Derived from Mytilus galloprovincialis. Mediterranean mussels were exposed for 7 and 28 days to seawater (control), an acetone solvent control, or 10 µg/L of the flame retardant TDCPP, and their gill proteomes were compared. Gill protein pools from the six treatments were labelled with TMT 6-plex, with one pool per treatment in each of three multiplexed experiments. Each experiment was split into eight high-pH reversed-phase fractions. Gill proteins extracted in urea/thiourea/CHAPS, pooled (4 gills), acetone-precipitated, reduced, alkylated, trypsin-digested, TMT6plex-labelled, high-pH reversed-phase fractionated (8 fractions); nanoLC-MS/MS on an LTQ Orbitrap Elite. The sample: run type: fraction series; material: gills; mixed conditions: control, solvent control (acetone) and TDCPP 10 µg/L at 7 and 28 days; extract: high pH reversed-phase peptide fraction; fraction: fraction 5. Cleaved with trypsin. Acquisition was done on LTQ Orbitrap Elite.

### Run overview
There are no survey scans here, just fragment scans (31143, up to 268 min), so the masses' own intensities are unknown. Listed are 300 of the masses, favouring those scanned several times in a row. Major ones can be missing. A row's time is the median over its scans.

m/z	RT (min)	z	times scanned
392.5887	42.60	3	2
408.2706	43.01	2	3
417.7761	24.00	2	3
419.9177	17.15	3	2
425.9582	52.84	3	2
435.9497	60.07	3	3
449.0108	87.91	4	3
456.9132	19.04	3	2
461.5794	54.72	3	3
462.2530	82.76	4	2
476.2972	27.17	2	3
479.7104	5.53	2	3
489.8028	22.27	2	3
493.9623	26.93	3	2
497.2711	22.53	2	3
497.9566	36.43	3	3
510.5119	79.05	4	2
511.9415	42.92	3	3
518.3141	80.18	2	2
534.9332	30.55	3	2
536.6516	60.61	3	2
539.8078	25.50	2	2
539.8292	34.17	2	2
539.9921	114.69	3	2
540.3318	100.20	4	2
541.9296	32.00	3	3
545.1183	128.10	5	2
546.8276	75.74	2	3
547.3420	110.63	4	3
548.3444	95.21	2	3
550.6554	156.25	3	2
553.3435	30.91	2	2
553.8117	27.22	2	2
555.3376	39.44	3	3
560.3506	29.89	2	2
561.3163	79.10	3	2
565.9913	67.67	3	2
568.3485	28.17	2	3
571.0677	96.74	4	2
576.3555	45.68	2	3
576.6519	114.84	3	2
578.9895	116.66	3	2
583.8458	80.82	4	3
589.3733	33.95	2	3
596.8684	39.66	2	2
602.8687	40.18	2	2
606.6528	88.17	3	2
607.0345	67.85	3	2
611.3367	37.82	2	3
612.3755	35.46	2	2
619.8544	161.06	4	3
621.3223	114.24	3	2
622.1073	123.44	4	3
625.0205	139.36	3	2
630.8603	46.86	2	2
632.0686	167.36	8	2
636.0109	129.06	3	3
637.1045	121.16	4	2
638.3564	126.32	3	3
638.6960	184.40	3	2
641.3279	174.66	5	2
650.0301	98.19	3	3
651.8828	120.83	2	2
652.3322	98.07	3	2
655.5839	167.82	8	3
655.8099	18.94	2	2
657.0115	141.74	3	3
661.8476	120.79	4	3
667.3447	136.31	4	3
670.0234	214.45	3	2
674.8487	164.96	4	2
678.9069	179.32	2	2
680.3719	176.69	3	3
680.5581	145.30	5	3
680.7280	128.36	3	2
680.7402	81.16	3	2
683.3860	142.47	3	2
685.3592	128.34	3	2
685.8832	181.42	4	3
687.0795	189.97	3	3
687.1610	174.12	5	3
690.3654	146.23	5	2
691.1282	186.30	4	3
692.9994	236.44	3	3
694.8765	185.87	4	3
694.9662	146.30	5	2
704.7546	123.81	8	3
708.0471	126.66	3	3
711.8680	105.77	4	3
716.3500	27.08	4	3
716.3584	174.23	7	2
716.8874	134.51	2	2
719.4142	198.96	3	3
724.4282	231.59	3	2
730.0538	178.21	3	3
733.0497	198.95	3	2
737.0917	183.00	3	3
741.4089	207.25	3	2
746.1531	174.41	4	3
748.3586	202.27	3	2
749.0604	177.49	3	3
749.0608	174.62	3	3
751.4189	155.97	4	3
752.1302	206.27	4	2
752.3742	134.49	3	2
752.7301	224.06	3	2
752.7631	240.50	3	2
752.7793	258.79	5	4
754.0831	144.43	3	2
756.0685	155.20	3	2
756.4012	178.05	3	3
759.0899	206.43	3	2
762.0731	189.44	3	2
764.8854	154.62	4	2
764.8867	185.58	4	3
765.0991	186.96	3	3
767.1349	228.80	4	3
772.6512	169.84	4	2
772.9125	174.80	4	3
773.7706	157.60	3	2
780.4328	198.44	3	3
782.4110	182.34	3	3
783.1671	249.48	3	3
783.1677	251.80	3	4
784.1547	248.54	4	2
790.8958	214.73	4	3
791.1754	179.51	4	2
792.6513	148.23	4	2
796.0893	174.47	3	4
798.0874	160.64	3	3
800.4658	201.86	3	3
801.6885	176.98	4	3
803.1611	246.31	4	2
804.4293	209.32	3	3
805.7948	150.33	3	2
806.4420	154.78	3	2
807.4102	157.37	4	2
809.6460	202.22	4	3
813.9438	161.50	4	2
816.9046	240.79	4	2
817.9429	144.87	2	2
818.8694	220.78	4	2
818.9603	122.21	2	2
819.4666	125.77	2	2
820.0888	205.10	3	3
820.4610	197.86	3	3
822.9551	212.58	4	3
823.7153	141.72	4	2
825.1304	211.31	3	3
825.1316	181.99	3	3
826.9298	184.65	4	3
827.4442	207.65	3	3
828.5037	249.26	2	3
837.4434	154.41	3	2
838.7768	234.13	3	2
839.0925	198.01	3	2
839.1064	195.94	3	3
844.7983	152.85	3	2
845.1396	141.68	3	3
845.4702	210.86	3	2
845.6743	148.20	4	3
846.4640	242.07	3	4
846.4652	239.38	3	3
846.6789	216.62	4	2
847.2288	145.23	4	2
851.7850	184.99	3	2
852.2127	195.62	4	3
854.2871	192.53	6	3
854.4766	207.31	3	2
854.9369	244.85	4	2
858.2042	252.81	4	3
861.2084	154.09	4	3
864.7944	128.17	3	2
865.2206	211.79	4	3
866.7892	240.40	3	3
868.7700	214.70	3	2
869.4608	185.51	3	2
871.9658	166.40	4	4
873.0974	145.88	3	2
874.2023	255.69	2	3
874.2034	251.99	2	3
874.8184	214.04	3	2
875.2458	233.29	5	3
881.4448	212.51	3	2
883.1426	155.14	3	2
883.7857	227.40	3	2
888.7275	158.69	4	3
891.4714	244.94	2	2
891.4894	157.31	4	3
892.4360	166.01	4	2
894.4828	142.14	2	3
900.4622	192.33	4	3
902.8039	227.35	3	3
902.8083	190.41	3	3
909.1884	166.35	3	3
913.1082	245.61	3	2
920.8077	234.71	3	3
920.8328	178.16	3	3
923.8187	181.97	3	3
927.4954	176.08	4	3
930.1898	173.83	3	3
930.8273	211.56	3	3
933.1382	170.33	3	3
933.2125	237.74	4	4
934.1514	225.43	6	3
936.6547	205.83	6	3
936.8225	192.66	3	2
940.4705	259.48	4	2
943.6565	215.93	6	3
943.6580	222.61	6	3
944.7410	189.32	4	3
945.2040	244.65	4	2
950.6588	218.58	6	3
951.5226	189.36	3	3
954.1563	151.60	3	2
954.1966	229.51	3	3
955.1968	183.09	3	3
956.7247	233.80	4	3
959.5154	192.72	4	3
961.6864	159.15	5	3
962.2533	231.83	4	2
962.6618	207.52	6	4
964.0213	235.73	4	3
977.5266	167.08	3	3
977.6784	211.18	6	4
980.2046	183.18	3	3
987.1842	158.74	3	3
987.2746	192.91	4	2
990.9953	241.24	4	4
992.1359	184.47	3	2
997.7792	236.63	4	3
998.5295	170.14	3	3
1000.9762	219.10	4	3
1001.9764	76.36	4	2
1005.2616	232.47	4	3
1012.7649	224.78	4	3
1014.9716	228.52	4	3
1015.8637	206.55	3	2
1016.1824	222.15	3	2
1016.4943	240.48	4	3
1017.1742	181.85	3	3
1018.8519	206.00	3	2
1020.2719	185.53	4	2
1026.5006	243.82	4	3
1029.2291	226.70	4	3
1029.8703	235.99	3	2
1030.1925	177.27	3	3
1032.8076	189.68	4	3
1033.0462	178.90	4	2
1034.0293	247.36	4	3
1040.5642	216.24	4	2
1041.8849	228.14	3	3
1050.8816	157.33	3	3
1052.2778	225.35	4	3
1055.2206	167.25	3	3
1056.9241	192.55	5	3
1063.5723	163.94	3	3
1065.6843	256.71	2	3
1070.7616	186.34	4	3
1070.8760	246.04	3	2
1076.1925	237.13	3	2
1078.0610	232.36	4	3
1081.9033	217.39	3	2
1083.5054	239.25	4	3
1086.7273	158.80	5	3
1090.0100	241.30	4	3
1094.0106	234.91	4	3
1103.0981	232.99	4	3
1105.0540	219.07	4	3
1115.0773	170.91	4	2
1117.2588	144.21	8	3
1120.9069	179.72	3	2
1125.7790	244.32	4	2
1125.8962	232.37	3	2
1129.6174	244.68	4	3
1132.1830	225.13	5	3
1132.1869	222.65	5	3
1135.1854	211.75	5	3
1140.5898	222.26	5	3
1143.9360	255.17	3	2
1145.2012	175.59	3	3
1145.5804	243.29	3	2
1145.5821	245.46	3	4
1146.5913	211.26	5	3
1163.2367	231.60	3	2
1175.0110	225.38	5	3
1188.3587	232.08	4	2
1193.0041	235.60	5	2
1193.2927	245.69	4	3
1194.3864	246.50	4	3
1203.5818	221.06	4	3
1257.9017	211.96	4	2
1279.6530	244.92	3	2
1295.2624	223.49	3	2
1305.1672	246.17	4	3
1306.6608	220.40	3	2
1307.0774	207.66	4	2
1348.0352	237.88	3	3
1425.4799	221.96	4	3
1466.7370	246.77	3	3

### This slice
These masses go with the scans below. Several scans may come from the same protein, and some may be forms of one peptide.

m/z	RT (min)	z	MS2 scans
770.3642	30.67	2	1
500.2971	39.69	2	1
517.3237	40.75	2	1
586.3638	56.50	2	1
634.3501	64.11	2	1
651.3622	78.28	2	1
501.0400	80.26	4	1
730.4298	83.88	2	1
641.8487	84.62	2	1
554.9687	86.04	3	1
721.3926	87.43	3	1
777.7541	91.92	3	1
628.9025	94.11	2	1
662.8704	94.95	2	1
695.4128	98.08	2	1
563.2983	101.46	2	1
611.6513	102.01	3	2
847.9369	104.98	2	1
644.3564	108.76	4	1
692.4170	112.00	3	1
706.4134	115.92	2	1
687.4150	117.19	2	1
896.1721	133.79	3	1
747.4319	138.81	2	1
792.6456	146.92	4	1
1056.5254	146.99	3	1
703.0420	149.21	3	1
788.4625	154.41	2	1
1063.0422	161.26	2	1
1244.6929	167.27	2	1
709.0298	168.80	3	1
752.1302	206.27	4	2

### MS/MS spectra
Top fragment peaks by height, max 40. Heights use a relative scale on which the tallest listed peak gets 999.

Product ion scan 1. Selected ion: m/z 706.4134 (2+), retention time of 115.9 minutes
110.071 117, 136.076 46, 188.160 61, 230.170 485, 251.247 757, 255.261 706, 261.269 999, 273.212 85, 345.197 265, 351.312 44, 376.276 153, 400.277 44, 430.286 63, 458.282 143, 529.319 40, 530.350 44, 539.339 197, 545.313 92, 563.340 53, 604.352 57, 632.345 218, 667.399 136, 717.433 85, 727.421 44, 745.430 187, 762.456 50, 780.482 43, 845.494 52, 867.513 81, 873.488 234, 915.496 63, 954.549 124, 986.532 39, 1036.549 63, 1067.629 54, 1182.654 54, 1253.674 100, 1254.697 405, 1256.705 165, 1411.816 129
Annotated peaks: 376.276 -> y1 +K(tmt); 539.339 -> y2 +Y; 667.399 -> y3 +Q; 780.482 -> y4 +L; 867.513 -> y5 +S; 954.549 -> y6 +S; 1067.629 -> y7 +L; 345.197 -> b1 +(tmt)-D; 458.282 -> b2 +L; 545.313 -> b3 +S; 632.345 -> b4 +S; 745.430 -> b5 +L; 873.488 -> b6 +Q; 1036.549 -> b7 +Y; 727.421 -> b5-H2O; 430.286 -> a2; 604.352 -> a4; 717.433 -> a5; 845.494 -> a6; 1411.816 -> prec; 136.076 -> Imm-Y; 230.170 -> whole tag
Rank 1: (tmt)-DLSSLQYK(tmt)
Confidence in the match: 0.99
Close rivals: none found

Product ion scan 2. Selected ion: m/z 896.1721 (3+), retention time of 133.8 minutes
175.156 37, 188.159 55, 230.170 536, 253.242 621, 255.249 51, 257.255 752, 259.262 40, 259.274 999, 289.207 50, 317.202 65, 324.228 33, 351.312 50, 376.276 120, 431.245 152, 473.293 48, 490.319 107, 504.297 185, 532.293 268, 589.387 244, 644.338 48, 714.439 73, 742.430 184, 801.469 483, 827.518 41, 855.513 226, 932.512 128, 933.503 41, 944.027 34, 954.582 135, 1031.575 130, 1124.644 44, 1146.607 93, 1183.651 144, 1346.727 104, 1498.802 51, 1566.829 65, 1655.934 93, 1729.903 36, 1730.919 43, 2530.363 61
Annotated peaks: 376.276 -> y1 +K(tmt); 490.319 -> y2 +N; 589.387 -> y3 +V; 801.469 -> y5 +PD; 932.512 -> y6 +M; 1031.575 -> y7 +V; 1146.607 -> y8 +D; 317.202 -> b1 +(tmt)-S; 431.245 -> b2 +N; 532.293 -> b3 +T; 742.430 -> b5 +PI; 855.513 -> b6 +L; 954.582 -> b7 +V; 1183.651 -> b9 +ND; 1655.934 -> b11 +K(tmt)D; 473.293 -> y2-NH3; 289.207 -> a1; 504.297 -> a3; 714.439 -> a5; 827.518 -> a6; 324.228 -> internal PIL; 230.170 -> whole tag
Rank 1: (tmt)-SNTPILVNDK(tmt)DVMPDVNK(tmt)
Confidence in the match: 0.99
Close rivals: none found

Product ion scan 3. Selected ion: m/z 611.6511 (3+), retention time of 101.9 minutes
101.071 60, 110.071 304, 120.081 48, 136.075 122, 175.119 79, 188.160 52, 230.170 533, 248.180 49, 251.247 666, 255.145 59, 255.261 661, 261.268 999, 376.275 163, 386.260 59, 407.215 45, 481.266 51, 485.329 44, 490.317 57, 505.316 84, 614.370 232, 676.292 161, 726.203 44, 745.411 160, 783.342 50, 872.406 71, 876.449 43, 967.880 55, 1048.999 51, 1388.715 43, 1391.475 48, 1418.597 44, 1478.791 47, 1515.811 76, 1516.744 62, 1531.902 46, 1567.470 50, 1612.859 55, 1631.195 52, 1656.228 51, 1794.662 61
Annotated peaks: 376.275 -> y1 +K(tmt); 490.317 -> y3 +GG; 481.266 -> y7^2; 676.292 -> b4; 872.406 -> b6 +PV; 230.170 -> whole tag
Rank 1: (tmt)-GC(cam)NDPVPTC(cam)LGGK(tmt)
Confidence in the match: 0.90
Close rivals: none found

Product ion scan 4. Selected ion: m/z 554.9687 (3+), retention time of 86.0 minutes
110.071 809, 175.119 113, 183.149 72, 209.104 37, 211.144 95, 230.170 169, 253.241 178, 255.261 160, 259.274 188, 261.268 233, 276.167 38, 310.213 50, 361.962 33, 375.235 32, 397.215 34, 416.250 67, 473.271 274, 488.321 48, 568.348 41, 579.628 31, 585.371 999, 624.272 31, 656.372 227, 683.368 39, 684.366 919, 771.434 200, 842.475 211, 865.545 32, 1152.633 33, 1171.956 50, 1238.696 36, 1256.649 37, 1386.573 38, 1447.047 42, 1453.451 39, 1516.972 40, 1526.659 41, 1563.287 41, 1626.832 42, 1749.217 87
Annotated peaks: 175.119 -> y1 +R; 276.167 -> y2 +T; 375.235 -> y3 +V; 488.321 -> y4 +I; 585.371 -> y5 +P; 771.434 -> y7 +AD; 842.475 -> y8 +A; 416.250 -> b1 +(tmt)-W; 473.271 -> b2 +G; 684.366 -> b4 +PN; 568.348 -> y5-NH3; 683.368 -> y6-NH3; 656.372 -> a4; 183.149 -> internal PI-CO; 209.104 -> internal HA; 211.144 -> internal PI; 310.213 -> internal PIV; 110.071 -> Imm-H; 230.170 -> whole tag
Rank 1: (tmt)-WGPNHAADPIVTR
Confidence in the match: 0.99
Close rivals: none found

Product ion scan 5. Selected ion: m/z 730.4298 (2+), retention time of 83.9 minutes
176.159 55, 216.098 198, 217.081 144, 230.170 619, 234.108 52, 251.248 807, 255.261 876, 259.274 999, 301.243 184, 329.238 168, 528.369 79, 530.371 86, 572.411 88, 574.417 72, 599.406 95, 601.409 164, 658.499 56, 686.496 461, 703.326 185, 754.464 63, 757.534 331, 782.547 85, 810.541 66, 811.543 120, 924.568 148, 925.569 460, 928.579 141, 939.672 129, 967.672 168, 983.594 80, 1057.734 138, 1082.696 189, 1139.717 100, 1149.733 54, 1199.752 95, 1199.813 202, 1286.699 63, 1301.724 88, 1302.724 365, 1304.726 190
Annotated peaks: 234.108 -> y2 +QS; 703.326 -> y7; 329.238 -> b1 +(tmt)-V; 686.496 -> b2 +K(tmt); 757.534 -> b3 +A; 967.672 -> b5 +PL; 1082.696 -> b6 +N(deam); 1139.717 -> b7 +G; 216.098 -> y2-H2O; 217.081 -> y2-NH3; 301.243 -> a1; 658.499 -> a2; 939.672 -> a5; 230.170 -> whole tag
Rank 1: (tmt)-VK(tmt)APLN(deam)GSQS
Confidence in the match: 0.99
Close rivals: none found

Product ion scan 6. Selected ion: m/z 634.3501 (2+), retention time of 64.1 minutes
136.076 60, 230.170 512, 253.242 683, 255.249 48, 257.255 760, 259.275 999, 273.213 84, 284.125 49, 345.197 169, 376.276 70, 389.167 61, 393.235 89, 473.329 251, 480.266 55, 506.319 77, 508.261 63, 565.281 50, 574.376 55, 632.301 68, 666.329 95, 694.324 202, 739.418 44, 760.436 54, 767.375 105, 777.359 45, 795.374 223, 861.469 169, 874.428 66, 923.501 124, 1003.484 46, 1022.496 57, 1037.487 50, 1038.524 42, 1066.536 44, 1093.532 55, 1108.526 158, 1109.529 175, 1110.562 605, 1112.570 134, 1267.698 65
Annotated peaks: 376.276 -> y1 +K(tmt); 473.329 -> y2 +P; 574.376 -> y3 +T; 760.436 -> y5 +GE; 923.501 -> y6 +Y; 345.197 -> b1 +(tmt)-D; 508.261 -> b2 +Y; 565.281 -> b3 +G; 694.324 -> b4 +E; 795.374 -> b5 +T; 777.359 -> b5-H2O; 480.266 -> a2; 666.329 -> a4; 767.375 -> a5; 1267.698 -> prec; 136.076 -> Imm-Y; 230.170 -> whole tag
Rank 1: (tmt)-DYGETPK(tmt)
Confidence in the match: 0.99
Close rivals: none found

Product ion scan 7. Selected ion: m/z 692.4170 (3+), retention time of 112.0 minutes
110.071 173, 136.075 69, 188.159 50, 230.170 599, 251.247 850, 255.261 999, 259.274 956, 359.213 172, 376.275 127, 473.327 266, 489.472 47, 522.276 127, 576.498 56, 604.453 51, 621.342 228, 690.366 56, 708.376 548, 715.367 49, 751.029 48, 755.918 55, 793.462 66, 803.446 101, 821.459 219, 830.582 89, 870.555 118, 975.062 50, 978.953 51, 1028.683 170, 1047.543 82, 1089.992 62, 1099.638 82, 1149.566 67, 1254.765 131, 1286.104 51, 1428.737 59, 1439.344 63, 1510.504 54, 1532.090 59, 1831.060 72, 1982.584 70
Annotated peaks: 376.275 -> y1 +K(tmt); 473.327 -> y2 +P; 830.582 -> y3 +K(tmt); 1028.683 -> y5 +PT; 1254.765 -> y7 +PE; 359.213 -> b1 +(tmt)-E; 522.276 -> b2 +Y; 621.342 -> b3 +V; 708.376 -> b4 +S; 821.459 -> b5 +L; 1047.543 -> b7 +PE; 690.366 -> b4-H2O; 803.446 -> b5-H2O; 793.462 -> a5; 136.075 -> Imm-Y; 230.170 -> whole tag
Rank 1: (tmt)-EYVSLPEPTK(tmt)PK(tmt)
Confidence in the match: 0.99
Close rivals: none found

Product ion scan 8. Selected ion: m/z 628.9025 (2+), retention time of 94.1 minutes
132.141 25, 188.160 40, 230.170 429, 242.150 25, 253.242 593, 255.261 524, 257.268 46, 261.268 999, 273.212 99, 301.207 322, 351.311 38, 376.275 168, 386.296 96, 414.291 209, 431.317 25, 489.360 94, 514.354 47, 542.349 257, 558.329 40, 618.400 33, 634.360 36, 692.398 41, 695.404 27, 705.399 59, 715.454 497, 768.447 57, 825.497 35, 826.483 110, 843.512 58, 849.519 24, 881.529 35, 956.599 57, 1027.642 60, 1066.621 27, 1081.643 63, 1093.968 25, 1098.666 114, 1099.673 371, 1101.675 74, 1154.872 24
Annotated peaks: 376.275 -> y1 +K(tmt); 489.360 -> y2 +L; 618.400 -> y3 +E; 715.454 -> y4 +P; 843.512 -> y5 +Q; 956.599 -> y6 +I; 301.207 -> b1 +(tmt)-A; 414.291 -> b2 +I; 542.349 -> b3 +Q; 768.447 -> b5 +PE; 881.529 -> b6 +L; 825.497 -> y5-H2O; 826.483 -> y5-NH3; 273.212 -> a1; 386.296 -> a2; 514.354 -> a3; 230.170 -> whole tag
Rank 1: (tmt)-AIQPELK(tmt)
Confidence in the match: 0.99
Close rivals: none found

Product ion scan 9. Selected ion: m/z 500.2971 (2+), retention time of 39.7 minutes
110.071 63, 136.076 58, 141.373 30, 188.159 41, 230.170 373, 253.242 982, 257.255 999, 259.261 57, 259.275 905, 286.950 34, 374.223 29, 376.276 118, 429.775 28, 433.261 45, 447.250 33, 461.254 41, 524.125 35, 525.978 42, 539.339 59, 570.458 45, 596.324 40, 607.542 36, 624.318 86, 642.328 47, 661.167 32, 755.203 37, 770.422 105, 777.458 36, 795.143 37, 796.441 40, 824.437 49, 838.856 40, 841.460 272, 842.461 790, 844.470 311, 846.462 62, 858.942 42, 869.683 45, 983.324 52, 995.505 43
Annotated peaks: none made
Rank 1: unknown

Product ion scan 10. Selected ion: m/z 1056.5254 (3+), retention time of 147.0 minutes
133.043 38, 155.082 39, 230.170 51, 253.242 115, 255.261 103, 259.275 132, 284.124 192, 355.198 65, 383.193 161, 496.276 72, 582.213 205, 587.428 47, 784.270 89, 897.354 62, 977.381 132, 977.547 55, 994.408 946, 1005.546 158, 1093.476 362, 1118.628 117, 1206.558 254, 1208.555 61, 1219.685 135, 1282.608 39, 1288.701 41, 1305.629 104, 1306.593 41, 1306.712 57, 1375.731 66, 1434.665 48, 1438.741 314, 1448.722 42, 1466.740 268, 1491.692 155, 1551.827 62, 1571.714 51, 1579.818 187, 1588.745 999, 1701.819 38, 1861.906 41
Annotated peaks: 582.213 -> y4; 784.270 -> y6 +SD; 897.354 -> y7 +I; 994.408 -> y8 +P; 1093.476 -> y9 +V; 1206.558 -> y10 +I; 1305.629 -> y11 +V; 1434.665 -> y12 +E; 1491.692 -> y13 +G; 1588.745 -> y14 +P; 1701.819 -> y15 +L; 587.428 -> b1 +(tmt)-K(tmt); 1005.546 -> b4 +C(cam)EE; 1118.628 -> b5 +I; 1219.685 -> b6 +T; 1306.712 -> b7 +S; 1466.740 -> b8 +C(cam); 1579.818 -> b9 +L; 977.381 -> y8-NH3; 1571.714 -> y14-NH3; 1288.701 -> b7-H2O; 1448.722 -> b8-H2O; 977.547 -> a4; 1438.741 -> a8; 1551.827 -> a9; 155.082 -> internal PG; 284.124 -> internal PGE; 383.193 -> internal PGEV; 496.276 -> internal PGEVI; 133.043 -> Imm-C(cam); 230.170 -> whole tag
Rank 1: (tmt)-K(tmt)C(cam)EEITSC(cam)LPGEVIVPISDC(cam)C(cam)SR
Confidence in the match: 0.99
Close rivals: none found

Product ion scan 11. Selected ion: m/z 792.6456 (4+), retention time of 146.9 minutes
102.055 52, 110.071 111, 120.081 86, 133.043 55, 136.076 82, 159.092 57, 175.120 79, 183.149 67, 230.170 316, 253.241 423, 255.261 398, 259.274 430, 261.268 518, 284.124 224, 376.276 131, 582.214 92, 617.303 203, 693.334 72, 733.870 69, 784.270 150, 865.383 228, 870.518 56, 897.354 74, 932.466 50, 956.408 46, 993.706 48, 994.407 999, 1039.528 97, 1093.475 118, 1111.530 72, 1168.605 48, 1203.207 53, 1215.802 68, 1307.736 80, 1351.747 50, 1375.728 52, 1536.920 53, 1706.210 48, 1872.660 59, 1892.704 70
Same neutral mass as scan 10, in a different charge state and at about the same time. The peaks in common include that scan's y4, y6, y7, y8 and y9.
Annotated peaks: 175.120 -> y1 +R; 582.214 -> y4 +C(cam)C(cam)S; 784.270 -> y6 +SD; 897.354 -> y7 +I; 994.407 -> y8 +P; 1093.475 -> y9 +V; 733.870 -> b8^2; 284.124 -> internal PGE; 102.055 -> Imm-E; 133.043 -> Imm-C(cam); 230.170 -> whole tag
Rank 1: (tmt)-K(tmt)C(cam)EEITSC(cam)LPGEVIVPISDC(cam)C(cam)SR
Confidence in the match: 0.90
Close rivals: none found

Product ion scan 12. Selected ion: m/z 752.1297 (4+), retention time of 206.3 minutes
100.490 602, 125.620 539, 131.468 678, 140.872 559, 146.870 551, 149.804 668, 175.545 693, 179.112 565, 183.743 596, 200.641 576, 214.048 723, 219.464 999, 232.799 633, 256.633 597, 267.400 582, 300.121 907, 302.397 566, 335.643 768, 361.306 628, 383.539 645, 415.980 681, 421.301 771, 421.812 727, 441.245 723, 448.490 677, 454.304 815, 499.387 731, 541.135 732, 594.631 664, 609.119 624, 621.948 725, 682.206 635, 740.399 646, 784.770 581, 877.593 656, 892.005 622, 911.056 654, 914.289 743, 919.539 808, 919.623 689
Annotated peaks: none made
Rank 1: no reliable match

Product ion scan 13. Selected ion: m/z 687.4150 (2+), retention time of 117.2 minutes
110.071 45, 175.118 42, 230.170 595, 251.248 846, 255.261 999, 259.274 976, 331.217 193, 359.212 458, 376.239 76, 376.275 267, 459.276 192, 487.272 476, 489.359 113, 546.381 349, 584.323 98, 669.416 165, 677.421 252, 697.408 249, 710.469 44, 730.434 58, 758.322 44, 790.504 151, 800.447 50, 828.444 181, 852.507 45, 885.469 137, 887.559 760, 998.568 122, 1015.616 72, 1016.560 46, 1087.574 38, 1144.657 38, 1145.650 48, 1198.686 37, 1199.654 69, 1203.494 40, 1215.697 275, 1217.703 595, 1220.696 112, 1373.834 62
Annotated peaks: 376.275 -> y1 +K(tmt); 489.359 -> y2 +L; 546.381 -> y3 +G; 677.421 -> y4 +M; 790.504 -> y5 +L; 887.559 -> y6 +P; 1015.616 -> y7 +Q; 359.212 -> b1 +(tmt)-E; 487.272 -> b2 +Q; 584.323 -> b3 +P; 697.408 -> b4 +L; 828.444 -> b5 +M; 885.469 -> b6 +G; 331.217 -> a1; 459.276 -> a2; 669.416 -> a4; 230.170 -> whole tag
Rank 1: (tmt)-EQPLMGLK(tmt)
Confidence in the match: 0.99
Close rivals: none found

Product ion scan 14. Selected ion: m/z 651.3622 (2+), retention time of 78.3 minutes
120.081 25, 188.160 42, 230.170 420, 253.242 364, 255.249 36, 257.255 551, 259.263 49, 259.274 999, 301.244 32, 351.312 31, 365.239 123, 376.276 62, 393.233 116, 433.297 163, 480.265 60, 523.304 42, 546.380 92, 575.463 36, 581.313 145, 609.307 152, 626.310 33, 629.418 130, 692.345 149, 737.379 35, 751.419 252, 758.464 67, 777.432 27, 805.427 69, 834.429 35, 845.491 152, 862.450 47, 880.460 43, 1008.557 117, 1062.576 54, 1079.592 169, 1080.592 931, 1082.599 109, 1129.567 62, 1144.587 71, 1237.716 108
Annotated peaks: 376.276 -> y1 +K(tmt); 433.297 -> y2 +G; 546.380 -> y3 +I; 393.233 -> b1 +(tmt)-Y; 480.265 -> b2 +S; 609.307 -> b3 +E; 629.418 -> y4-CH4SO; 758.464 -> y5-CH4SO; 805.427 -> y5-NH3; 845.491 -> y6-CH4SO; 692.345 -> b4-CH4SO; 862.450 -> b6-CH4SO; 365.239 -> a1; 581.313 -> a3; 230.170 -> whole tag
Rank 1: (tmt)-YSEM(ox)IGK(tmt)
Confidence in the match: 0.98
Close rivals: none found

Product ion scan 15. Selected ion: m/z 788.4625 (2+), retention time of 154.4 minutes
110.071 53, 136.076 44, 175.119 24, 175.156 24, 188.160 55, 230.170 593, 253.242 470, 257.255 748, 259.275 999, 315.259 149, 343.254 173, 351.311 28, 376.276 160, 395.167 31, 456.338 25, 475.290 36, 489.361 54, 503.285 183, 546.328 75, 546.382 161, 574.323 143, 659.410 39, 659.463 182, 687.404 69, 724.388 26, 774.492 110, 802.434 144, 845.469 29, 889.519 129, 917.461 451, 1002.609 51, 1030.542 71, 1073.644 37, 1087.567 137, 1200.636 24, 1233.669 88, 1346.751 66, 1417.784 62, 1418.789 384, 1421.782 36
Annotated peaks: 376.276 -> y1 +K(tmt); 489.361 -> y2 +L; 546.382 -> y3 +G; 659.463 -> y4 +I; 774.492 -> y5 +D; 889.519 -> y6 +D; 1002.609 -> y7 +I; 1073.644 -> y8 +A; 1233.669 -> y9 +C(cam); 343.254 -> b1 +(tmt)-L; 503.285 -> b2 +C(cam); 574.323 -> b3 +A; 687.404 -> b4 +I; 802.434 -> b5 +D; 917.461 -> b6 +D; 1030.542 -> b7 +I; 1087.567 -> b8 +G; 315.259 -> a1; 475.290 -> a2; 546.328 -> a3; 659.410 -> a4; 230.170 -> whole tag
Rank 1: (tmt)-LC(cam)AIDDIGLK(tmt)
Confidence in the match: 0.99
Close rivals: none found

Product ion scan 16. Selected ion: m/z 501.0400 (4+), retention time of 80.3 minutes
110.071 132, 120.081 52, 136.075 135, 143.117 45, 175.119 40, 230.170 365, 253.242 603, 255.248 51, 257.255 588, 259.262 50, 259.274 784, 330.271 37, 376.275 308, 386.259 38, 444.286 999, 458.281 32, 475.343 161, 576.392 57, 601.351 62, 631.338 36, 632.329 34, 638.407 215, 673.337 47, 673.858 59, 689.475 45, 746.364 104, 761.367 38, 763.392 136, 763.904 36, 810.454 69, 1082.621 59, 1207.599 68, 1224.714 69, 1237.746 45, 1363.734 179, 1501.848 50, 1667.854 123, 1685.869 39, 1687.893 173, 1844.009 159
Annotated peaks: 376.275 -> y1 +K(tmt); 475.343 -> y2 +V; 638.407 -> y3 +Y; 810.454 -> y5 +GD; 763.392 -> b4; 1363.734 -> b8; 763.904 -> b9^2 +Y; 631.338 -> b3-NH3; 746.364 -> b4-NH3; 673.858 -> b8-NH3^2; 601.351 -> internal DAK(tmt)G; 120.081 -> Imm-F; 136.075 -> Imm-Y; 230.170 -> whole tag
Rank 1: (tmt)-FRDDAK(tmt)GDYVK(tmt)
Confidence in the match: 0.99
Close rivals: none found

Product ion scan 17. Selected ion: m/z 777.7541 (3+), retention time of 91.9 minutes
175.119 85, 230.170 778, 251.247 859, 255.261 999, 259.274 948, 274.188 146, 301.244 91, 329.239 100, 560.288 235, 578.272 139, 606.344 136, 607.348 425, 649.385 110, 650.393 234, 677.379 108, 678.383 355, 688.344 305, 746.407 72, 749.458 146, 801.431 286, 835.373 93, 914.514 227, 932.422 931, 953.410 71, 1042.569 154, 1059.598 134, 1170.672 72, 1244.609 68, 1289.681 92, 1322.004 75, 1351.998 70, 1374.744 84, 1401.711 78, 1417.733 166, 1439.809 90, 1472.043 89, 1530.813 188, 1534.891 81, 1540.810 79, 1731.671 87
Annotated peaks: 175.119 -> y1 +R; 578.272 -> y5; 835.373 -> y7 +QE; 932.422 -> y8 +P; 1289.681 -> y9 +K(tmt); 1417.733 -> y10 +Q; 1530.813 -> y11 +L; 560.288 -> b3 +(tmt)-TND; 688.344 -> b4 +Q; 801.431 -> b5 +L; 914.514 -> b6 +L; 1042.569 -> b7 +Q; 230.170 -> whole tag
Rank 1: (tmt)-TNDQLLQK(tmt)PQESQMGR
Confidence in the match: 0.99
Close rivals: none found

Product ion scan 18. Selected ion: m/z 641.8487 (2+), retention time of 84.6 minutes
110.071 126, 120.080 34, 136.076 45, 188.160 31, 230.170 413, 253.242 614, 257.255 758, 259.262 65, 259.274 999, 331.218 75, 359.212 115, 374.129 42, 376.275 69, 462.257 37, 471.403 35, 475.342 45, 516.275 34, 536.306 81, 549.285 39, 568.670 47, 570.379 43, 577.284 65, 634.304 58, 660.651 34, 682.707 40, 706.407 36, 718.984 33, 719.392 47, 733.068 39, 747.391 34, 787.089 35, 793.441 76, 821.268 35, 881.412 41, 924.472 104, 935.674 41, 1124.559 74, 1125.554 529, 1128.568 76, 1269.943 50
Annotated peaks: 376.275 -> y1 +K(tmt); 536.306 -> y2 +C(cam); 706.407 -> y4 +GL; 793.441 -> y5 +S; 924.472 -> y6 +M; 359.212 -> b1 +(tmt)-E; 577.284 -> b3 +MS; 634.304 -> b4 +G; 747.391 -> b5 +L; 331.218 -> a1; 462.257 -> a2; 549.285 -> a3; 719.392 -> a5; 230.170 -> whole tag
Rank 1: (tmt)-EMSGLC(cam)K(tmt)
Confidence in the match: 0.85
Close rivals: none found

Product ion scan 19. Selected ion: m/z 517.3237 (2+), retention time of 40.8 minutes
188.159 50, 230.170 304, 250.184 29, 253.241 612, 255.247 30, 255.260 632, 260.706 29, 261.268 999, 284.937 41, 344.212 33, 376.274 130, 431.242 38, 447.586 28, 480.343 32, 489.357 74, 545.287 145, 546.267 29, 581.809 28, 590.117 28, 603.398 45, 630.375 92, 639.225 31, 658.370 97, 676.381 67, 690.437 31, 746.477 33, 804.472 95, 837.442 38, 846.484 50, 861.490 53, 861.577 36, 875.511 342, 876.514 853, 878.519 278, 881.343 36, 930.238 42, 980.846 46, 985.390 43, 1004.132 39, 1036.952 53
Annotated peaks: none made
Rank 1: no reliable match

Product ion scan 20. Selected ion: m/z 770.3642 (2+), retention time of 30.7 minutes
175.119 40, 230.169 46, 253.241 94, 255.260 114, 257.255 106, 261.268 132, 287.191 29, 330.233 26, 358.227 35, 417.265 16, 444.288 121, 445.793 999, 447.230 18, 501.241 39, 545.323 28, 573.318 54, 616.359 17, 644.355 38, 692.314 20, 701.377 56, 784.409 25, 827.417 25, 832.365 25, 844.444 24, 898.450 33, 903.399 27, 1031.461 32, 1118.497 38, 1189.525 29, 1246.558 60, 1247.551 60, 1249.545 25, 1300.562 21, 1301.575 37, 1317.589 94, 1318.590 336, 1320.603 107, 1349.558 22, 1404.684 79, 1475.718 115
Annotated peaks: 175.119 -> y1 +R; 447.230 -> y4 +GNT; 692.314 -> y6 +NM; 287.191 -> b1 +(tmt)-G; 358.227 -> b2 +A; 573.318 -> b4 +SQ; 644.355 -> b5 +A; 701.377 -> b6 +G; 1031.461 -> y10-CH4SO; 1118.497 -> y11-CH4SO; 784.409 -> b7-CH4SO; 898.450 -> b8-CH4SO; 1246.558 -> b11-H2O; 330.233 -> a2; 417.265 -> a3; 545.323 -> a4; 616.359 -> a5; 230.169 -> whole tag; 1247.551 -> b11-H2O iso1
Rank 1: (tmt)-GASQAGM(ox)NMGNTR
Confidence in the match: 0.85
Close rivals: none found

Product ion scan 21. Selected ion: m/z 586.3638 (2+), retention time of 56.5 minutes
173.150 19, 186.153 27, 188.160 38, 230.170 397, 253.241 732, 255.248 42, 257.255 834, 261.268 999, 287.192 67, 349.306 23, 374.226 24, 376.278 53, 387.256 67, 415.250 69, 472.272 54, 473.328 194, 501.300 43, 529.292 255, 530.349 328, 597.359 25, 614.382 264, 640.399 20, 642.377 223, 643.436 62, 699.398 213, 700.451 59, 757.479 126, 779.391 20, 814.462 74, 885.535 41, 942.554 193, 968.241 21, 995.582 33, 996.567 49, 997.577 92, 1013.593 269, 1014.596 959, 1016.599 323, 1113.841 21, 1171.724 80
Annotated peaks: 376.278 -> y1 +K(tmt); 473.328 -> y2 +P; 530.349 -> y3 +G; 643.436 -> y4 +I; 700.451 -> y5 +G; 757.479 -> y6 +G; 885.535 -> y7 +Q; 287.192 -> b1 +(tmt)-G; 415.250 -> b2 +Q; 472.272 -> b3 +G; 529.292 -> b4 +G; 642.377 -> b5 +I; 699.398 -> b6 +G; 387.256 -> a2; 501.300 -> a4; 614.382 -> a5; 1171.724 -> prec; 230.170 -> whole tag
Rank 1: (tmt)-GQGGIGPK(tmt)
Confidence in the match: 0.99
Close rivals: none found

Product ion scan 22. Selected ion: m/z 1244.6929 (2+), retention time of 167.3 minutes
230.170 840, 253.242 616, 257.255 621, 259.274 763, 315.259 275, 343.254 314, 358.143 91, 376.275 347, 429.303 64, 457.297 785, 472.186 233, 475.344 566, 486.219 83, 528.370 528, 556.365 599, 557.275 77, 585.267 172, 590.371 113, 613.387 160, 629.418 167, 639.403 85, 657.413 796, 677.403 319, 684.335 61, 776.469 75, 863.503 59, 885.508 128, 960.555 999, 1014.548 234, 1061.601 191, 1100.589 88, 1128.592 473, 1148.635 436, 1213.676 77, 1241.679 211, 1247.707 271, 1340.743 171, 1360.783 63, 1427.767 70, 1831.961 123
Annotated peaks: 376.275 -> y1 +K(tmt); 475.344 -> y2 +V; 590.371 -> y3 +D; 677.403 -> y4 +S; 776.469 -> y5 +V; 863.503 -> y6 +S; 960.555 -> y7 +P; 1061.601 -> y8 +T; 1148.635 -> y9 +S; 1247.707 -> y10 +V; 1360.783 -> y11 +I; 1831.961 -> y15; 343.254 -> b1 +(tmt)-I; 457.297 -> b2 +N; 556.365 -> b3 +V; 657.413 -> b4 +T; 885.508 -> b6 +PM; 1014.548 -> b7 +E; 1128.592 -> b8 +N; 1241.679 -> b9 +I; 1340.743 -> b10 +V; 1427.767 -> b11 +S; 639.403 -> b4-H2O; 315.259 -> a1; 429.303 -> a2; 528.370 -> a3; 629.418 -> a4; 1100.589 -> a8; 1213.676 -> a9; 358.143 -> internal PME; 472.186 -> internal PMEN; 486.219 -> internal PSVSD; 585.267 -> internal PMENI; 684.335 -> internal PMENIV; 230.170 -> whole tag
Rank 1: (tmt)-INVTPMENIVSTPSVSDVK(tmt)
Confidence in the match: 0.99
Close rivals: none found

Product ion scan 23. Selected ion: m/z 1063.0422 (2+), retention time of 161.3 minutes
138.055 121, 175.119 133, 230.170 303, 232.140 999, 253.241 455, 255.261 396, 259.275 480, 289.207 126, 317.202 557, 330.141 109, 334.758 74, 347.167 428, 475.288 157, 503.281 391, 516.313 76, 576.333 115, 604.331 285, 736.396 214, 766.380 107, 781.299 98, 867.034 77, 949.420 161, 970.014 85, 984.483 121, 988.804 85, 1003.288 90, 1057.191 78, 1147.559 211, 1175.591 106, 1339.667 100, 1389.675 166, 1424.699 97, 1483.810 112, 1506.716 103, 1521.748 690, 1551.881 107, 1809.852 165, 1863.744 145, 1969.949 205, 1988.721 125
Annotated peaks: 175.119 -> y1 +R; 232.140 -> y2 +G; 347.167 -> y3 +N(deam); 736.396 -> y6 +YII; 1424.699 -> y14; 1521.748 -> y15 +P; 317.202 -> b1 +(tmt)-S; 503.281 -> b2 +W; 604.331 -> b3 +T; 1147.559 -> b10; 1389.675 -> b12 +IE; 330.141 -> y3-NH3; 289.207 -> a1; 475.288 -> a2; 576.333 -> a3; 230.170 -> whole tag
Rank 1: (tmt)-SWTPSTGGSGIEYIIN(deam)GR
Confidence in the match: 0.99
Close rivals: none found

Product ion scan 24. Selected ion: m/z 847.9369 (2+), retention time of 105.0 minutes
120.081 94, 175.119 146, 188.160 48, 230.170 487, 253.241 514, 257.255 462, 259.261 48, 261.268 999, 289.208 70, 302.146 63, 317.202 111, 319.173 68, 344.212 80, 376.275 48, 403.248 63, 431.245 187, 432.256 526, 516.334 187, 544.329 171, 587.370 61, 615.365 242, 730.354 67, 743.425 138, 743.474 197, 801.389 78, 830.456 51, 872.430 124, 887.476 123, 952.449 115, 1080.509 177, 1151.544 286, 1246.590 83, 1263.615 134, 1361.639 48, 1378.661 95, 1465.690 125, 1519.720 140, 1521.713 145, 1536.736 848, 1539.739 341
Annotated peaks: 175.119 -> y1 +R; 319.173 -> y3 +GS; 432.256 -> y4 +L; 952.449 -> y9; 1080.509 -> y10 +Q; 1151.544 -> y11 +A; 1378.661 -> y13 +NL; 317.202 -> b1 +(tmt)-S; 431.245 -> b2 +N; 544.329 -> b3 +L; 615.365 -> b4 +A; 743.425 -> b5 +Q; 830.456 -> b6 +S; 887.476 -> b7 +G; 1263.615 -> b10 +FND; 302.146 -> y3-NH3; 1361.639 -> y13-NH3; 1246.590 -> b10-NH3; 289.208 -> a1; 403.248 -> a2; 516.334 -> a3; 587.370 -> a4; 120.081 -> Imm-F; 230.170 -> whole tag
Rank 1: (tmt)-SNLAQSGFNDLGSR
Confidence in the match: 0.99
Close rivals: none found

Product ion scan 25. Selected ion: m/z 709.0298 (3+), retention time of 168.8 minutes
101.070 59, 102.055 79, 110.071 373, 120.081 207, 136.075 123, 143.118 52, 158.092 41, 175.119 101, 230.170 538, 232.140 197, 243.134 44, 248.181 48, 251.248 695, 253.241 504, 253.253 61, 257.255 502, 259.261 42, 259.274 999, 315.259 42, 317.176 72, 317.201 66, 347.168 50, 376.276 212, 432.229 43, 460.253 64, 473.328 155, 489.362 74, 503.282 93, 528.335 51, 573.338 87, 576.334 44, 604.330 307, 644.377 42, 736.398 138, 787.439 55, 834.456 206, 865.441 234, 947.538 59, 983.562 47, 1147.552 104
Same neutral mass as scan 23, at another charge, but 8 min later. Recurring here: that scan's b1, b2, b3, b10, y1, y2, y3 and y6.
Annotated peaks: 175.119 -> y1 +R; 232.140 -> y2 +G; 347.168 -> y3 +N(deam); 460.253 -> y4 +I; 573.338 -> y5 +I; 736.398 -> y6 +Y; 865.441 -> y7 +E; 317.201 -> b1 +(tmt)-S; 503.282 -> b2 +W; 604.330 -> b3 +T; 1147.552 -> b10; 158.092 -> y1-NH3; 576.334 -> a3; 102.055 -> Imm-E; 136.075 -> Imm-Y; 230.170 -> whole tag
Rank 1: (tmt)-SWTPSTGGSGIEYIIN(deam)GR
Confidence in the match: 0.99
Close rivals: none found

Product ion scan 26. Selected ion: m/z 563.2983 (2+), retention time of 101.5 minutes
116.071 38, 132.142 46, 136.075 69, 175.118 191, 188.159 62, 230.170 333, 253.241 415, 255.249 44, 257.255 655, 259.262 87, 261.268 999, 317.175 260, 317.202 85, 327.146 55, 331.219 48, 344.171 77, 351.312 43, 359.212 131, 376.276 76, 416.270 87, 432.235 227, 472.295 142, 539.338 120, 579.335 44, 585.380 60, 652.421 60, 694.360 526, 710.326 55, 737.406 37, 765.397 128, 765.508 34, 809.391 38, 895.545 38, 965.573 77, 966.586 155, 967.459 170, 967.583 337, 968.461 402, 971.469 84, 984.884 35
Annotated peaks: 175.118 -> y1 +R; 432.235 -> y3 +AW; 710.326 -> y5 +YD; 809.391 -> y6 +V; 317.202 -> b1 +(tmt)-S; 416.270 -> b2 +V; 579.335 -> b3 +Y; 694.360 -> b4 +D; 765.397 -> b5 +A; 344.171 -> y2-NH3; 737.406 -> a5; 136.075 -> Imm-Y; 230.170 -> whole tag
Rank 1: (tmt)-SVYDAWR
Confidence in the match: 0.99
Close rivals: none found

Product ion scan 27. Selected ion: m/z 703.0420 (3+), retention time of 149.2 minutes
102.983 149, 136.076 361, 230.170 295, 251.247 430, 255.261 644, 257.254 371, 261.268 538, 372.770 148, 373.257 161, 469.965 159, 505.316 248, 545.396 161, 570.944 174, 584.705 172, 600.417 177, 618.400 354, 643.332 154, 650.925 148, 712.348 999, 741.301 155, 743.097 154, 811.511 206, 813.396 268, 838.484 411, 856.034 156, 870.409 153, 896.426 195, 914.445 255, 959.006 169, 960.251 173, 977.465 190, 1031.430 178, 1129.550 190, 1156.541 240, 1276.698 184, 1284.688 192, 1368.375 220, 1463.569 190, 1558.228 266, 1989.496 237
Annotated peaks: 505.316 -> y2 +EK(tmt); 618.400 -> y3 +I; 838.484 -> y5 +GY; 712.348 -> b4; 813.396 -> b5 +T; 914.445 -> b6 +T; 1156.541 -> b8 +QN; 1276.698 -> y9-H2O; 896.426 -> b6-H2O; 136.076 -> Imm-Y; 230.170 -> whole tag
Rank 1: (tmt)-FGYDTTQNIGYIEK(tmt)
Confidence in the match: 0.99
Close rivals: none found

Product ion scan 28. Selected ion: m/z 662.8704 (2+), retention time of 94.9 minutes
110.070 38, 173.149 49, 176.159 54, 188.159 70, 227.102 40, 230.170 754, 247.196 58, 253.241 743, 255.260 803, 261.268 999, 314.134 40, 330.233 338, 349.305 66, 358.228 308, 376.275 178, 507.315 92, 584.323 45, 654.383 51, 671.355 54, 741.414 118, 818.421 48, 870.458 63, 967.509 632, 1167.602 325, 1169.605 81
Annotated peaks: 376.275 -> y1 +K(tmt); 507.315 -> y2 +M; 654.383 -> y3 +F; 741.414 -> y4 +S; 870.458 -> y5 +E; 967.509 -> y6 +P; 358.228 -> b1 +(tmt)-Q; 584.323 -> b3 +PE; 671.355 -> b4 +S; 818.421 -> b5 +F; 330.233 -> a1; 314.134 -> internal PES; 230.170 -> whole tag
Rank 1: (tmt)-QPESFMK(tmt)
Confidence in the match: 0.99
Close rivals: none found

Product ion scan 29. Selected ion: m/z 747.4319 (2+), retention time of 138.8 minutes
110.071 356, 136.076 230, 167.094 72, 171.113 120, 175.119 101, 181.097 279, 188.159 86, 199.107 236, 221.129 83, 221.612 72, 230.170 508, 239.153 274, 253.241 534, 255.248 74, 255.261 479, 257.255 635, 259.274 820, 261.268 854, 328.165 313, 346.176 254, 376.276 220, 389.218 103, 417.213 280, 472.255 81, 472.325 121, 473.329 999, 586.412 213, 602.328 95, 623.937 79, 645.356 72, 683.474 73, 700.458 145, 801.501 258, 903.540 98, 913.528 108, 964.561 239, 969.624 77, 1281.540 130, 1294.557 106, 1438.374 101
Annotated peaks: 376.276 -> y1 +K(tmt); 473.329 -> y2 +P; 586.412 -> y3 +L; 700.458 -> y4 +N; 801.501 -> y5 +T; 964.561 -> y6 +Y; 199.107 -> b2 +PT; 346.176 -> b3 +F; 417.213 -> b4 +A; 181.097 -> b2-H2O; 328.165 -> b3-H2O; 171.113 -> a2; 389.218 -> a4; 136.076 -> Imm-Y; 230.170 -> whole tag
Rank 1: PTFAIYTNLPK(tmt)
Confidence in the match: 0.99
Close rivals: none found

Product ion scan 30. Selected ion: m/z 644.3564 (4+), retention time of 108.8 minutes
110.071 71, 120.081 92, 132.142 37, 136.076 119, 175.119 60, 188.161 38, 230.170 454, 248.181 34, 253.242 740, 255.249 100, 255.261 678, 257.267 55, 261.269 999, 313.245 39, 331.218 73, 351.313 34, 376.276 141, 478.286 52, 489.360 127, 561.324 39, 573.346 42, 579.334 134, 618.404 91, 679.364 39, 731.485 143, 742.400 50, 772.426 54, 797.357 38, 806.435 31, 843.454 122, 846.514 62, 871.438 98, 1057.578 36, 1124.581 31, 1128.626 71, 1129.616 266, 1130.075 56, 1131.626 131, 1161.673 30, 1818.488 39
Annotated peaks: 376.276 -> y1 +K(tmt); 489.360 -> y2 +I; 618.404 -> y3 +E; 731.485 -> y4 +L; 846.514 -> y5 +D; 331.218 -> b1 +(tmt)-T; 478.286 -> b2 +F; 579.334 -> b3 +T; 742.400 -> b4 +Y; 871.438 -> b5 +E; 561.324 -> b3-H2O; 120.081 -> Imm-F; 136.076 -> Imm-Y; 230.170 -> whole tag
Rank 1: (tmt)-TFTYENRDDK(tmt)DLEIK(tmt)
Confidence in the match: 0.99
Close rivals: none found

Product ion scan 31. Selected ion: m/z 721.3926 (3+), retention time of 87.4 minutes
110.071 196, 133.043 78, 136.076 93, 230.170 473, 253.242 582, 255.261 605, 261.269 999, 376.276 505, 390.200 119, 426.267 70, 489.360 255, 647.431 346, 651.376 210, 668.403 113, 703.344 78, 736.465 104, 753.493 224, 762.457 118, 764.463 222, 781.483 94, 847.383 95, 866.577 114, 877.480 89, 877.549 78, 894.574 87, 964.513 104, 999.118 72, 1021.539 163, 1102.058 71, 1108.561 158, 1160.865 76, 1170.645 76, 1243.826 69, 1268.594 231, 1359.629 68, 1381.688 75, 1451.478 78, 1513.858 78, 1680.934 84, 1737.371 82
Annotated peaks: 376.276 -> y1 +K(tmt); 489.360 -> y2 +I; 647.431 -> y4 +GT; 762.457 -> y5 +D; 877.480 -> y6 +D; 964.513 -> y7 +S; 1021.539 -> y8 +G; 1108.561 -> y9 +S; 1268.594 -> y10 +C(cam); 1381.688 -> y11 +I; 668.403 -> b4; 781.483 -> b5 +I; 894.574 -> b6 +I; 426.267 -> b2-NH3; 651.376 -> b4-NH3; 764.463 -> b5-NH3; 877.549 -> b6-NH3; 753.493 -> a5; 866.577 -> a6; 133.043 -> Imm-C(cam); 230.170 -> whole tag
Rank 1: (tmt)-RGPQIIC(cam)SGSDDGTIK(tmt)
Confidence in the match: 0.99
Close rivals: none found

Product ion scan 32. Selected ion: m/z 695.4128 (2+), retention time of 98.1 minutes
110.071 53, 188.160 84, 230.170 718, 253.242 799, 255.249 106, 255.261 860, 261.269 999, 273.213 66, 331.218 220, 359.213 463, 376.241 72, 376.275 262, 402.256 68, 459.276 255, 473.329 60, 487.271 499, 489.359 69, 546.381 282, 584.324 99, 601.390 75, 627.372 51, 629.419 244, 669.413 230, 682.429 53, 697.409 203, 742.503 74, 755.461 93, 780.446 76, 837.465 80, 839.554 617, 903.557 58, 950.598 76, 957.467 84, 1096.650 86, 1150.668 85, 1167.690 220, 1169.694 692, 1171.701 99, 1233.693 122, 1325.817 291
Against scan 13, this peptide measures about 16.00 Da heavier. Shared peaks include scan 13's b1, b2, b3, b4, y1, y2 and y3. Moved by the same mass: that scan's y6 to 903.557.
Annotated peaks: 376.275 -> y1 +K(tmt); 489.359 -> y2 +L; 546.381 -> y3 +G; 903.557 -> y6 +PLM(ox); 359.213 -> b1 +(tmt)-E; 487.271 -> b2 +Q; 584.324 -> b3 +P; 697.409 -> b4 +L; 629.419 -> y4-CH4SO; 742.503 -> y5-CH4SO; 839.554 -> y6-CH4SO; 780.446 -> b5-CH4SO; 837.465 -> b6-CH4SO; 331.218 -> a1; 459.276 -> a2; 669.413 -> a4; 230.170 -> whole tag
Rank 1: (tmt)-EQPLM(ox)GLK(tmt)
Confidence in the match: 0.99
Close rivals: none found

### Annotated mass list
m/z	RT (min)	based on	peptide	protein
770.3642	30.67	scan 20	(tmt)-GASQAGM(ox)NMGNTR	Transgelin (A0A8B6CWL2)
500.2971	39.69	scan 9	unknown	-
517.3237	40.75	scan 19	unknown	-
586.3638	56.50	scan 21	(tmt)-GQGGIGPK(tmt)	Transgelin (A0A8B6CWL2)
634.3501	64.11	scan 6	(tmt)-DYGETPK(tmt)	Enkurin
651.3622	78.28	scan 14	(tmt)-YSEM(ox)IGK(tmt)	Histone H1/5 (A0A8B6HL96)
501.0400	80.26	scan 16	(tmt)-FRDDAK(tmt)GDYVK(tmt)	Enkurin
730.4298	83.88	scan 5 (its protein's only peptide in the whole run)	(tmt)-VK(tmt)APLN(deam)GSQS	MICOS complex subunit MIC10 (A0A8B6F700) (rests on one peptide)
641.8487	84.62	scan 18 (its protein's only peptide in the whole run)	(tmt)-EMSGLC(cam)K(tmt)	Proline-serine-threonine phosphatase interacting protein 2 (A0A8B6CUU3) (rests on one peptide)
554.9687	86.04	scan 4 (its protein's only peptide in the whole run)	(tmt)-WGPNHAADPIVTR	ADP-ribose pyrophosphatase (A0A8B6BNP6) (rests on one peptide)
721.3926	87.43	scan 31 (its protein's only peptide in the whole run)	(tmt)-RGPQIIC(cam)SGSDDGTIK(tmt)	U5 small nuclear ribonucleoprotein 40 kDa protein (A0A8B6GZM8) (rests on one peptide)
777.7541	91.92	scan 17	(tmt)-TNDQLLQK(tmt)PQESQMGR	Uncharacterized protein (A0A8B6FGP2)
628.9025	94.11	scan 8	(tmt)-AIQPELK(tmt)	Glucose-6-phosphate isomerase (A0A8B6H328)
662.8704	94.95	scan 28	(tmt)-QPESFMK(tmt)	Enkurin
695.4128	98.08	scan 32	(tmt)-EQPLM(ox)GLK(tmt)	Enkurin
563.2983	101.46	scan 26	(tmt)-SVYDAWR	Uncharacterized protein (A0A8B6FSK2)
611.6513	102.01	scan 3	(tmt)-GC(cam)NDPVPTC(cam)LGGK(tmt)	Uncharacterized protein (A0A8B6DR16)
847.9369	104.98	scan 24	(tmt)-SNLAQSGFNDLGSR	Uncharacterized protein (A0A8B6FSK2)
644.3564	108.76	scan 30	(tmt)-TFTYENRDDK(tmt)DLEIK(tmt)	Uncharacterized protein (A0A8B6DR16)
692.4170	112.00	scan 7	(tmt)-EYVSLPEPTK(tmt)PK(tmt)	Uncharacterized protein (A0A8B6FGP2)
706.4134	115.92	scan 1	(tmt)-DLSSLQYK(tmt)	Uncharacterized protein (A0A8B6FGP2)
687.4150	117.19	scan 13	(tmt)-EQPLMGLK(tmt)	Enkurin
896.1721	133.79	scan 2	(tmt)-SNTPILVNDK(tmt)DVMPDVNK(tmt)	Glucose-6-phosphate isomerase (A0A8B6H328)
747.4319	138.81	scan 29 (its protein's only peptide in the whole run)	PTFAIYTNLPK(tmt)	L-dopachrome isomerase (A0A8B6E3V3) (rests on one peptide)
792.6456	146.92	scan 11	(tmt)-K(tmt)C(cam)EEITSC(cam)LPGEVIVPISDC(cam)C(cam)SR	Uncharacterized protein (A0A8B6DR16)
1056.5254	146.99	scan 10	(tmt)-K(tmt)C(cam)EEITSC(cam)LPGEVIVPISDC(cam)C(cam)SR	Uncharacterized protein (A0A8B6DR16)
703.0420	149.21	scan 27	(tmt)-FGYDTTQNIGYIEK(tmt)	Uncharacterized protein (A0A8B6DR16)
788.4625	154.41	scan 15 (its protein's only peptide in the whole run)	(tmt)-LC(cam)AIDDIGLK(tmt)	Uncharacterized protein (A0A8B6CQ67) (rests on one peptide)
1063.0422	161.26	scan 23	(tmt)-SWTPSTGGSGIEYIIN(deam)GR	Uncharacterized protein (A0A8B6DR16)
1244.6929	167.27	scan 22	(tmt)-INVTPMENIVSTPSVSDVK(tmt)	Uncharacterized protein (A0A8B6DR16)
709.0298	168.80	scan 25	(tmt)-SWTPSTGGSGIEYIIN(deam)GR	Uncharacterized protein (A0A8B6DR16)
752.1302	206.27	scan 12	unknown	-

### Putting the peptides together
- Scans 1, 7 and 17: 3 peptides of Uncharacterized protein (MGAL_10B020840, A0A8B6FGP2). These scans cover residues 62-77, 316-327 and 409-416 of its 820 residues.
- Scans 2 and 8: 2 peptides of Glucose-6-phosphate isomerase (MGAL_10B071331, A0A8B6H328). These scans cover residues 112-129 and 531-537 of its 561 residues.
- Scans 3, 10, 11, 22, 23, 25, 27 and 30: 6 peptides of Uncharacterized protein (MGAL_10B030373, A0A8B6DR16). These scans cover residues 50-64, 162-180, 1100-1117, 1303-1316, 1690-1702 and 1915-1937 of its 2058 residues.
- Scans 6, 13, 16, 28 and 32: 4 peptides of Enkurin (Enkurin, N0E3X2). These scans cover residues 31-41, 58-64, 95-102 and 152-158 of its 256 residues.
- Scans 20 and 21: 2 peptides of Transgelin (MGAL_10B074503, A0A8B6CWL2). These scans cover residues 140-147 and 177-189 of its 193 residues.
- Scans 24 and 26: 2 peptides of Uncharacterized protein (MGAL_10B020783, A0A8B6FSK2). These scans cover residues 146-152 and 219-232 of its 506 residues.